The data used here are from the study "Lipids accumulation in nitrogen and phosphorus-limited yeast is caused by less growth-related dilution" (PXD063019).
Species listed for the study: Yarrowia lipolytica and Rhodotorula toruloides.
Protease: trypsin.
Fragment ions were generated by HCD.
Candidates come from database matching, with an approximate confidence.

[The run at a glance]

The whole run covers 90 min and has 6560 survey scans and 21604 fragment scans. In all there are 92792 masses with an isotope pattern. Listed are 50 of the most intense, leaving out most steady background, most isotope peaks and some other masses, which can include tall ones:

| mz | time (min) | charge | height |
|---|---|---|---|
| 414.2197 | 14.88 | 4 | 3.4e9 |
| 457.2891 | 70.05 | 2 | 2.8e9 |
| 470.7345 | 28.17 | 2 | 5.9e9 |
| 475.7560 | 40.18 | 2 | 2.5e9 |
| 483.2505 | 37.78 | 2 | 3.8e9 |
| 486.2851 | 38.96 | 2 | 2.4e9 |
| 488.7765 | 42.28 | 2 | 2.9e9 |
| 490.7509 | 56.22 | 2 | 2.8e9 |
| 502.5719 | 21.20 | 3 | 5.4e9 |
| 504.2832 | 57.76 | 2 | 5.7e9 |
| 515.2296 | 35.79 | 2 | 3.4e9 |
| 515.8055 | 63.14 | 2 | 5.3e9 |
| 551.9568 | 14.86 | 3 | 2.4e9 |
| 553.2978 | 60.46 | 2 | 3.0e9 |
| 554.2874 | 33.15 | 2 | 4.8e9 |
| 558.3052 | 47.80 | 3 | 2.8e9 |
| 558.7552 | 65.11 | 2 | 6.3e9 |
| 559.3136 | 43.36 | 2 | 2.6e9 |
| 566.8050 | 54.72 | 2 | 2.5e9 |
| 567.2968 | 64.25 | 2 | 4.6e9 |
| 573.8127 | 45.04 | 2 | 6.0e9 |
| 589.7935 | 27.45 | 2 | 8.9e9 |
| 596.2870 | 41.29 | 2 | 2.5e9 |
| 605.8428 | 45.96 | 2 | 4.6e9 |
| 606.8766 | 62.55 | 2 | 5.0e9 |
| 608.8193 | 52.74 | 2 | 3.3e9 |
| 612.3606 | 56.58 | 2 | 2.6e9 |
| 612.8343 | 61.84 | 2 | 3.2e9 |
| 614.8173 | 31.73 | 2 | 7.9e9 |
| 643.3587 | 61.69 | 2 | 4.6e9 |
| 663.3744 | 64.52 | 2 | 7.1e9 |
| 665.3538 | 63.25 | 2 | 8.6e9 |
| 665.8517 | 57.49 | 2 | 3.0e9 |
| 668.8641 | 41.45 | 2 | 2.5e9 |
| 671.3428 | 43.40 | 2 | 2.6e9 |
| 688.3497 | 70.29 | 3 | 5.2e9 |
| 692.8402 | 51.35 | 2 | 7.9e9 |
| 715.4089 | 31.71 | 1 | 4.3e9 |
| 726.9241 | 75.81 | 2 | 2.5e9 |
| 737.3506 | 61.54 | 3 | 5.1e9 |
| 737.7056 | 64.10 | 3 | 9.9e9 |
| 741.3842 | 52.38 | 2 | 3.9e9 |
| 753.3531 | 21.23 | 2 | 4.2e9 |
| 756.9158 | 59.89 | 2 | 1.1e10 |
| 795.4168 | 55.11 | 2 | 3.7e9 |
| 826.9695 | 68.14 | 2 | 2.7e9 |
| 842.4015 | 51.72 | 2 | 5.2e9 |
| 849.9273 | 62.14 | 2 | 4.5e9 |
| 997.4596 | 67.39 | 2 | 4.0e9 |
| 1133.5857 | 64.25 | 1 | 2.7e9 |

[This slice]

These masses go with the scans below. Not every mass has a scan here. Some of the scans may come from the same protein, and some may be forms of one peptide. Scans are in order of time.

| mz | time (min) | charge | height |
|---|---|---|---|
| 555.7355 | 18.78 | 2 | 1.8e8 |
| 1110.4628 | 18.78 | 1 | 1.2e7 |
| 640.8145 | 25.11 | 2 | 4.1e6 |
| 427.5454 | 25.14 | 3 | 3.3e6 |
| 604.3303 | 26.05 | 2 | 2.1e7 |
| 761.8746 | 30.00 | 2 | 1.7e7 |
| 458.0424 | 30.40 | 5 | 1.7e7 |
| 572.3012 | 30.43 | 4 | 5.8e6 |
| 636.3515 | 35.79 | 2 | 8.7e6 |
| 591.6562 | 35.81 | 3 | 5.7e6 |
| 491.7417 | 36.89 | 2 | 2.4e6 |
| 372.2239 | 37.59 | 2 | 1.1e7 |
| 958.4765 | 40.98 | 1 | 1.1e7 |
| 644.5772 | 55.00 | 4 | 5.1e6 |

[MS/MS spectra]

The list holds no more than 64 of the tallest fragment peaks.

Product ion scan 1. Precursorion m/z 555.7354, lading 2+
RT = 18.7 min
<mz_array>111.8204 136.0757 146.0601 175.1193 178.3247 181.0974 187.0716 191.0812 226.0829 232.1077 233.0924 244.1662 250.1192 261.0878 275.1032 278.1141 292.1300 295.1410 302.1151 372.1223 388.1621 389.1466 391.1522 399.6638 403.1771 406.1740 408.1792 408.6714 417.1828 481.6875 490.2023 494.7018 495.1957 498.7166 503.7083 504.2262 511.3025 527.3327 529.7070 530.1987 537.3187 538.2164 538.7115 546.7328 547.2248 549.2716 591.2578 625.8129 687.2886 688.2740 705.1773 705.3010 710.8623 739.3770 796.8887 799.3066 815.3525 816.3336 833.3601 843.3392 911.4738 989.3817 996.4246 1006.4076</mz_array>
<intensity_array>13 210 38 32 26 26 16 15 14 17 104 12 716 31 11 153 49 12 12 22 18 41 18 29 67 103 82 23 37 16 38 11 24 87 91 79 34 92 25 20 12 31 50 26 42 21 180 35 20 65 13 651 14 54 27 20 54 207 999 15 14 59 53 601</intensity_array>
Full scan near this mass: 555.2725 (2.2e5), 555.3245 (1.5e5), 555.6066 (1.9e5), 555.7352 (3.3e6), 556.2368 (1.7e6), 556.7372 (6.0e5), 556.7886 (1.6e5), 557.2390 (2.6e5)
Hits:
  NYQNSTC(nem)R (high, 99%)
Fragment assignments:
- y1, 175.1193
- y2, 403.1771
- y3, 504.2262
- y4, 591.2578
- y5, 705.3010
- y6, 833.3601
- y6++, 417.1828
- y7, 996.4246
- y7++, 498.7166
- b2, 278.1141
- b3, 406.1740
- y5-H2O, 687.2886
- y5-NH3, 688.2740
- y6-H2O, 815.3525
- y6-NH3, 816.3336
- y6-H2O++, 408.1792
- y6-NH3++, 408.6714
- y7-NH3++, 490.2023
- b2-NH3, 261.0878
- b3-H2O, 388.1621
- b3-NH3, 389.1466
- a2, 250.1192
- p-H2O++, 546.7328
- p-NH3++, 547.2248
- YQ internal, 292.1300
- Imm-Y, 136.0757

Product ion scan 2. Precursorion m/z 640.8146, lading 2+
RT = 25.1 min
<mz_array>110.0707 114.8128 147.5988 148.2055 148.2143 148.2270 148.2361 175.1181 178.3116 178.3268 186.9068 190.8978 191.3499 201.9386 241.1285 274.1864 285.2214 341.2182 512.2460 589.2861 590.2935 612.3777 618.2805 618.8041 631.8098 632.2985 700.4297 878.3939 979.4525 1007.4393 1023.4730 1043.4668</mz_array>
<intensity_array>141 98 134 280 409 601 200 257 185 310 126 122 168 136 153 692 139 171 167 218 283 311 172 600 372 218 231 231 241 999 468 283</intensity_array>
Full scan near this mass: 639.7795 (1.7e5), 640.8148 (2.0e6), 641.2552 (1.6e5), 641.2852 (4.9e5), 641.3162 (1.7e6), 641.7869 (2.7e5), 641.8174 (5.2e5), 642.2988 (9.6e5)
Hits:
  TRTEGFGEEVR (fairly high, 90%)
Fragment assignments:
- y1, 175.1181
- y2, 274.1864
- y5, 589.2861
- y9, 1023.4730
- y9++, 512.2460
- y10++, 590.2935
- b8, 878.3939
- b9, 1007.4393
- b2-NH3, 241.1285
- p-H2O++, 631.8098
- p-NH3++, 632.2985

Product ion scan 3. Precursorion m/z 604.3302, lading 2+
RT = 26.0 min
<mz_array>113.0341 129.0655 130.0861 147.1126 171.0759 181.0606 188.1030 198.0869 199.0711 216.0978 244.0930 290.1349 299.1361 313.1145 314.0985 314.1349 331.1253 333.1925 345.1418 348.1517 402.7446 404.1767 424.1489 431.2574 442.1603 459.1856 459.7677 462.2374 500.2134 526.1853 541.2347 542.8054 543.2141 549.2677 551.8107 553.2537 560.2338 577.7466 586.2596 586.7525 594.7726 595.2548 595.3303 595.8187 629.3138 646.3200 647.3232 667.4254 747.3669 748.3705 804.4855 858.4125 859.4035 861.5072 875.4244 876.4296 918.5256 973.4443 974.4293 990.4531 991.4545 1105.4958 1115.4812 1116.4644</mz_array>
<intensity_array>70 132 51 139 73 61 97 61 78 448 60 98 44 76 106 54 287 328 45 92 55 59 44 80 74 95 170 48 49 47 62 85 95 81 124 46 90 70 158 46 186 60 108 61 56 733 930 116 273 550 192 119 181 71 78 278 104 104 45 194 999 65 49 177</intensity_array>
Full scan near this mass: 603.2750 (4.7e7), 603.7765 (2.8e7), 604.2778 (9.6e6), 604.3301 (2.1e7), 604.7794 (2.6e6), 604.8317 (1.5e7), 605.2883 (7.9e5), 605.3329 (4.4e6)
Hits:
  RVLGQLHGGPSS (medium, 70%)
  something unlisted (very low, 30%)
Fragment assignments:
- y3, 290.1349
- y5, 404.1767
- y6, 541.2347
- b6, 667.4254
- b7, 804.4855
- b7++, 402.7446
- b8, 861.5072
- b8++, 431.2574
- b9, 918.5256
- b9++, 459.7677
- b11++, 551.8107
- b11-H2O++, 542.8054
- p-H2O++, 595.3303
- p-NH3++, 595.8187

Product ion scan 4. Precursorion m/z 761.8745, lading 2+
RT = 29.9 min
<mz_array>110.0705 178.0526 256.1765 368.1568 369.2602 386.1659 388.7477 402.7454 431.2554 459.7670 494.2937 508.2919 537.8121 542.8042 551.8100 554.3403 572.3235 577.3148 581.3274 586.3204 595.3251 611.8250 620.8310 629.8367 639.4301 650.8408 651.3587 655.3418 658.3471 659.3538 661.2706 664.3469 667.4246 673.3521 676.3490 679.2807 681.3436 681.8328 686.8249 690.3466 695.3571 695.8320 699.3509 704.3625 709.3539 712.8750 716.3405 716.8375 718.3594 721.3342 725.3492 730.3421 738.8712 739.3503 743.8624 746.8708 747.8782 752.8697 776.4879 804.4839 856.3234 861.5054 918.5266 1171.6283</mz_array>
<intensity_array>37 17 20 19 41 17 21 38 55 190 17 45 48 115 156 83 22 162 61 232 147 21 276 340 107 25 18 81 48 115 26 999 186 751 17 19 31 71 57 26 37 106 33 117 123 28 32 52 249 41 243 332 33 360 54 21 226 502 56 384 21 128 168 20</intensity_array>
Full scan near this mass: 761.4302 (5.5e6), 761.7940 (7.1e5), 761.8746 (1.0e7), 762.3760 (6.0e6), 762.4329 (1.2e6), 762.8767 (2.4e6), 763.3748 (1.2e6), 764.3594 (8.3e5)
Hits:
  RVLGQLHGGPSSC(nem)S (high, 99%)
Fragment assignments:
- y8, 856.3234
- b2, 256.1765
- b3, 369.2602
- b5, 554.3403
- b6, 667.4246
- b7, 804.4839
- b7++, 402.7454
- b8, 861.5054
- b8++, 431.2554
- b9, 918.5266
- b9++, 459.7670
- b10++, 508.2919
- b11++, 551.8100
- b12++, 595.3251
- b13++, 709.3539
- b11-H2O++, 542.8042
- b12-H2O, 1171.6283
- b12-H2O++, 586.3204
- a6, 639.4301
- a7, 776.4879
- p-H2O++, 752.8697
- Imm-H, 110.0705

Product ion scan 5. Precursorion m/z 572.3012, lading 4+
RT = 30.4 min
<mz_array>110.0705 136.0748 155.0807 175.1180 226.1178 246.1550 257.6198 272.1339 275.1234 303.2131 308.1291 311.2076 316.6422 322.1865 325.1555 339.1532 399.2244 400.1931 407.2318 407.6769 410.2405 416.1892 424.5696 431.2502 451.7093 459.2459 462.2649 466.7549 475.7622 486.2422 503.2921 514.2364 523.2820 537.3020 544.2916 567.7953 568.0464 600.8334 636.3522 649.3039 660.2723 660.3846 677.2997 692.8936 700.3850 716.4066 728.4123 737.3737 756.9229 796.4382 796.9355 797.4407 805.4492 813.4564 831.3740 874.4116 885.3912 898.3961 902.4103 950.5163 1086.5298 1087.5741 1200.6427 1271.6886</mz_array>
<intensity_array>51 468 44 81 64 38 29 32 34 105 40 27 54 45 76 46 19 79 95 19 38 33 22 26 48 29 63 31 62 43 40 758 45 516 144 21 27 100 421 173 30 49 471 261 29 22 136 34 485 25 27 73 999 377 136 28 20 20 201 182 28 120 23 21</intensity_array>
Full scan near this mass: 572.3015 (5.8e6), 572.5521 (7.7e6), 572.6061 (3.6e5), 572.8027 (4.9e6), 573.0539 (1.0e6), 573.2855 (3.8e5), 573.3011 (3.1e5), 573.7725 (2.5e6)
Hits:
  RDQNYPGAIAIHHPNVAEKR (high, 99%)
Fragment assignments:
- y1, 175.1180
- y2, 303.2131
- y4, 503.2921
- y6, 716.4066
- y7, 813.4564
- y7++, 407.2318
- y8, 950.5163
- y8++, 475.7622
- y9, 1087.5741
- y9++, 544.2916
- y10++, 600.8334
- y11, 1271.6886
- y11++, 636.3522
- y11+++, 424.5696
- y12++, 692.8936
- y12+++, 462.2649
- y13++, 728.4123
- y14++, 756.9229
- y15++, 805.4492
- y15+++, 537.3020
- b2, 272.1339
- b3, 400.1931
- b4, 514.2364
- b4++, 257.6198
- b5, 677.2997
- b5++, 339.1532
- b7, 831.3740
- b7++, 416.1892
- b8, 902.4103
- b8++, 451.7093
- b10, 1086.5298
- b13++, 737.3737
- y7-NH3, 796.4382
- y8-H2O++, 466.7549
- y15-NH3++, 796.9355
- b5-NH3, 660.2723
- b7-NH3++, 407.6769
- b8-NH3, 885.3912
- a4, 486.2422
- a5, 649.3039
- a8, 874.4116
- p-H2O++++, 567.7953
- p-NH3++++, 568.0464
- PG internal, 155.0807
- PGA internal, 226.1178
- HH internal, 275.1234
- AIH internal, 322.1865
- PGAIA internal, 410.2405
- AIHH internal, 459.2459
- Imm-H, 110.0705
- Imm-Y, 136.0748

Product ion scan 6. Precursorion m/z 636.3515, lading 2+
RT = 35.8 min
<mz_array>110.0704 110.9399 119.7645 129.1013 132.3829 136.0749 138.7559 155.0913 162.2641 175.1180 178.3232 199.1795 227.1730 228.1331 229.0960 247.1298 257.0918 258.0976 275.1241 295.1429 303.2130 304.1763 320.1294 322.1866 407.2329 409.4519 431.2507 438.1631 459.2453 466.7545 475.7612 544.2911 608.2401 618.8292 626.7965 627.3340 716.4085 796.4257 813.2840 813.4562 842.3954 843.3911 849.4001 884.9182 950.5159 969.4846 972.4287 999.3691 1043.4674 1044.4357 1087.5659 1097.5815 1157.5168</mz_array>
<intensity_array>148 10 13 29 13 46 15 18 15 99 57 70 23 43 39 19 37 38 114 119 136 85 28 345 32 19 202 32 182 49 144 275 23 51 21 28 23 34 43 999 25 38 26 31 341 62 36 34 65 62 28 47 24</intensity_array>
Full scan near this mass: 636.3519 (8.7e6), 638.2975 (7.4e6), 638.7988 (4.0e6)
Against scan 5, the neutral mass is about 1014.49 Da lighter. The peaks in common include that scan's y2, y6, y7, y7++, y8, y8++, y9 and y9++.
Hits:
  AIHHPNVAEKR (high, 99%)
Fragment assignments:
- y1, 175.1180
- y2, 303.2130
- y6, 716.4085
- y7, 813.4562
- y7++, 407.2329
- y8, 950.5159
- y8++, 475.7612
- y9, 1087.5659
- y9++, 544.2911
- b3, 322.1866
- b4, 459.2453
- b9, 969.4846
- b10, 1097.5815
- y7-NH3, 796.4257
- y8-H2O++, 466.7545
- b3-H2O, 304.1763
- a4, 431.2507
- HH-CO internal, 247.1298
- HH internal, 275.1241
- Imm-H, 110.0704

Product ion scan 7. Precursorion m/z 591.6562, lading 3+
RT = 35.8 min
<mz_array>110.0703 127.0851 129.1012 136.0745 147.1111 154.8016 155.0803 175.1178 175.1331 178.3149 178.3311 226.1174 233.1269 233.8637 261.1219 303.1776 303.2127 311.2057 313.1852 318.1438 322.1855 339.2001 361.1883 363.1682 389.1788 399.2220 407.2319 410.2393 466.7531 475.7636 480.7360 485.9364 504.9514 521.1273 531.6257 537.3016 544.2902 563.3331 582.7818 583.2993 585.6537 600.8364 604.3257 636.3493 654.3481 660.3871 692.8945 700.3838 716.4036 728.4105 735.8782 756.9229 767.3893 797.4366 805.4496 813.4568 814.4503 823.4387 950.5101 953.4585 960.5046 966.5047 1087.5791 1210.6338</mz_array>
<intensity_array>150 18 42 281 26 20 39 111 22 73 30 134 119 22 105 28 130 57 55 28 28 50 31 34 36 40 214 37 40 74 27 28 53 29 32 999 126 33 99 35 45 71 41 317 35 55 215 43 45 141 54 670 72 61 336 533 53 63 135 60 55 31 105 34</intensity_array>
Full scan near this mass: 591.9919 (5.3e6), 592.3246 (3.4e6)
Relative to scan 6, the neutral mass is about 501.26 Da heavier. The peaks in common include that scan's y2, y6, y7, y7++, y8, y8++, y9 and y9++. Shifted by that mass: that scan's b3 to 823.4387 (b8 here), b4 to 960.5046 (b9 here).
Hits:
  YPGAIAIHHPNVAEKR (high, 99%)
Fragment assignments:
- y1, 175.1178
- y2, 303.2127
- y6, 716.4036
- y7, 813.4568
- y7++, 407.2319
- y8, 950.5101
- y8++, 475.7636
- y9, 1087.5791
- y9++, 544.2902
- y10++, 600.8364
- y11++, 636.3493
- y12++, 692.8945
- y13++, 728.4105
- y14++, 756.9229
- y14+++, 504.9514
- y15++, 805.4496
- y15+++, 537.3016
- b2, 261.1219
- b3, 318.1438
- b4, 389.1788
- b8, 823.4387
- b9, 960.5046
- b14++, 735.8782
- y8-H2O++, 466.7531
- a2, 233.1269
- a4, 361.1883
- p-H2O+++, 585.6537
- PG-CO internal, 127.0851
- PG internal, 155.0803
- PGA internal, 226.1174
- GAIA internal, 313.1852
- AIH internal, 322.1855
- PGAI internal, 339.2001
- PGAIA internal, 410.2393
- Imm-H, 110.0703
- Imm-Y, 136.0745

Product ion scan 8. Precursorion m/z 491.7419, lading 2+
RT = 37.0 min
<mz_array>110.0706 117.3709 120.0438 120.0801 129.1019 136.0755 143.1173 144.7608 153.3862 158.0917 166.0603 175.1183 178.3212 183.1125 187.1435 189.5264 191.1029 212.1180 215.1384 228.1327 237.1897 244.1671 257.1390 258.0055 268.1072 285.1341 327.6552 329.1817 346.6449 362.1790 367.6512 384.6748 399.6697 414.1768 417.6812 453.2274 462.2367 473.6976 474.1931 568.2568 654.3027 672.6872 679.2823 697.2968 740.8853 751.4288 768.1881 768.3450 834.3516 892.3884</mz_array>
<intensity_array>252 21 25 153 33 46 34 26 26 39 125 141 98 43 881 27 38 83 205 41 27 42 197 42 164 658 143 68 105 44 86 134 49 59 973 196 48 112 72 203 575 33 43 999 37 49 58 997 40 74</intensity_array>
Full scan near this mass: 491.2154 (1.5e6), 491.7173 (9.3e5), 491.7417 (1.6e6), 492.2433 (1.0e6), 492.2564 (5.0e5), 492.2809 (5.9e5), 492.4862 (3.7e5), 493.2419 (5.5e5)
Hits:
  TINPC(nem)GPR (fairly high, 90%)
Fragment assignments:
- y1, 175.1183
- y5++, 327.6552
- y6, 768.3450
- y6++, 384.6748
- b2, 215.1384
- b3, 329.1817
- y1-NH3, 158.0917
- a2, 187.1435
Probably mixed in: FHEDFMR (2+, m/z 491.22): b2 285.1341, b3 414.1768, y3 453.2274, y4 568.2568, y5 697.2968, y6 834.3516

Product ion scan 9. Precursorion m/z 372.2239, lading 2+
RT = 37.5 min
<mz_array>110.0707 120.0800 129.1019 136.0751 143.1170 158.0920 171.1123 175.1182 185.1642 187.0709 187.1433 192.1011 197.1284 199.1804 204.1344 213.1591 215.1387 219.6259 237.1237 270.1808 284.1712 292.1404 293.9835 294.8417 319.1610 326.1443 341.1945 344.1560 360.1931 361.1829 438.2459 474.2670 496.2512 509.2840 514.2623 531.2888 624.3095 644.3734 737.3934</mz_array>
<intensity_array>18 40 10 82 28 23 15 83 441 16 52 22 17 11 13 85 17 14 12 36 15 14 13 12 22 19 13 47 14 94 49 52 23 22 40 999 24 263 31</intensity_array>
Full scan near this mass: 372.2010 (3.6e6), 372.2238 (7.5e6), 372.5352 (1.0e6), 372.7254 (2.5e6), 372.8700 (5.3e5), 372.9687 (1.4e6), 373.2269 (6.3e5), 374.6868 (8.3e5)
Hits:
  VLGAVER (very low, 30%)
  VLGTPTR (very low, 25%)
  something unlisted (low, 45%)
Fragment assignments for the leading candidate:
- y1, 175.1182
- y4, 474.2670
- y5, 531.2888
- y6, 644.3734
- b2, 213.1591
- b3, 270.1808
- y1-NH3, 158.0920
- y5-NH3, 514.2623
- a2, 185.1642
- LG-CO internal, 143.1170
- LG internal, 171.1123

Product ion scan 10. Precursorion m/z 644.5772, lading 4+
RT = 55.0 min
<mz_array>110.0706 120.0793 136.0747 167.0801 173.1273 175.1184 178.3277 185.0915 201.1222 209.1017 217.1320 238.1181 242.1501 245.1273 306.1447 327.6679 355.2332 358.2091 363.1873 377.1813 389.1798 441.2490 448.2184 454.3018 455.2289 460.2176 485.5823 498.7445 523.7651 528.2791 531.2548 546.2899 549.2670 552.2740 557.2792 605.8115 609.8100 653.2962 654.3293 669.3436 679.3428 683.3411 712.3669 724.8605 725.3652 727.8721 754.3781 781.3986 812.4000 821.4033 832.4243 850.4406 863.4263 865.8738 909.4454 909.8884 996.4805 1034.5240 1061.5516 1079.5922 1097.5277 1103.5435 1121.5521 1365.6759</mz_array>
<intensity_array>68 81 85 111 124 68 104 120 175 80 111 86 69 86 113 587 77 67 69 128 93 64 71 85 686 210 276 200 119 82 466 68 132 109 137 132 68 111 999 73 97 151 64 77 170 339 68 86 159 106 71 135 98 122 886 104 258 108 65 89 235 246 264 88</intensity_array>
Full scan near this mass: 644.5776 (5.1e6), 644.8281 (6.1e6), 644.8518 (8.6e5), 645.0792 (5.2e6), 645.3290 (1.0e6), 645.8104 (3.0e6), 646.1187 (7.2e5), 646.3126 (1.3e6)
Hits:
  ISNPLHTSPSSPFLTSPSAPSASHR (high, 99%)
Fragment assignments:
- y1, 175.1184
- y5, 557.2792
- y6, 654.3293
- y6++, 327.6679
- y7, 725.3652
- y7++, 363.1873
- y8, 812.4000
- y9, 909.4454
- y9++, 455.2289
- y10, 996.4805
- y10++, 498.7445
- y11, 1097.5277
- y11++, 549.2670
- y12++, 605.8115
- y13++, 679.3428
- y14++, 727.8721
- y14+++, 485.5823
- y17++, 863.4263
- y22+++, 754.3781
- y24+++, 821.4033
- b2, 201.1222
- b8, 850.4406
- b10, 1034.5240
- b11, 1121.5521
- b12++, 609.8100
- b13, 1365.6759
- b13++, 683.3411
- b8-H2O, 832.4243
- b11-H2O, 1103.5435
- b11-H2O++, 552.2740
- b15-H2O++, 781.3986
- a2, 173.1273
- SP-H2O internal, 167.0801
- SP internal, 185.0915
- PF-CO internal, 217.1320
- PF internal, 245.1273
- PFL internal, 358.2091
- PFLTS internal, 546.2899
- Imm-H, 110.0706
- Imm-F, 120.0793

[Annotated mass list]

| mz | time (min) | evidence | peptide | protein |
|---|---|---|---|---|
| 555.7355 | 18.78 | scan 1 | NYQNSTC(nem)R | Protease 1 (P15636) of Achromobacter lyticus, a contaminant |
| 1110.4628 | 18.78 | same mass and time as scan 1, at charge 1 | NYQNSTC(nem)R | Protease 1 (P15636) of Achromobacter lyticus, a contaminant |
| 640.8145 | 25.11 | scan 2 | TRTEGFGEEVR | Glutamyl-tRNA(Gln) amidotransferase subunit A, mitochondrial (A0A0K3C7D5) |
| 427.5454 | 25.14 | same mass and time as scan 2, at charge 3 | TRTEGFGEEVR | Glutamyl-tRNA(Gln) amidotransferase subunit A, mitochondrial (A0A0K3C7D5) |
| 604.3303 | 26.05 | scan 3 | RVLGQLHGGPSS (uncertain) | Protease 1 (P15636) of Achromobacter lyticus, a contaminant, if the peptide is right |
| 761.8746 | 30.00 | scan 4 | RVLGQLHGGPSSC(nem)S | Protease 1 (P15636) of Achromobacter lyticus, a contaminant |
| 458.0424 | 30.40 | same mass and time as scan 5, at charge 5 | RDQNYPGAIAIHHPNVAEKR | Protease 1 (P15636) of Achromobacter lyticus, a contaminant |
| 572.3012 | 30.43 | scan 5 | RDQNYPGAIAIHHPNVAEKR | Protease 1 (P15636) of Achromobacter lyticus, a contaminant |
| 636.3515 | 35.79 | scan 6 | AIHHPNVAEKR | Protease 1 (P15636) of Achromobacter lyticus, a contaminant |
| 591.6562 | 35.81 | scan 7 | YPGAIAIHHPNVAEKR | Protease 1 (P15636) of Achromobacter lyticus, a contaminant |
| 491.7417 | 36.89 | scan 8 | TINPC(nem)GPR | Glutamyl-tRNA(Gln) amidotransferase subunit A, mitochondrial (A0A0K3C7D5) |
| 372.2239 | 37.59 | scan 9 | VLGAVER (only a guess) | a variant or close relative of Glutamyl-tRNA(Gln) amidotransferase subunit A, mitochondrial (A0A0K3C7D5), if the peptide is right |
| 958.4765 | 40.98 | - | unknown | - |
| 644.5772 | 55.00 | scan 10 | ISNPLHTSPSSPFLTSPSAPSASHR | Glutamyl-tRNA(Gln) amidotransferase subunit A, mitochondrial (A0A0K3C7D5) |

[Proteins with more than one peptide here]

- Scans 1, 4, 5, 6 and 7: 5 peptides of Protease 1 (P15636, Achromobacter lyticus), a common contaminant. These scans cover residues 279-286, 342-361 and 409-422 of its 653 residues. Scan 3 may belong here too.
- Scans 2, 8 and 10: 3 peptides of Glutamyl-tRNA(Gln) amidotransferase subunit A, mitochondrial (FGENESH: predicted gene_2.644, A0A0K3C7D5). These scans cover residues 125-132, 365-375 and 414-438 of its 542 residues. Scan 9 may belong here too.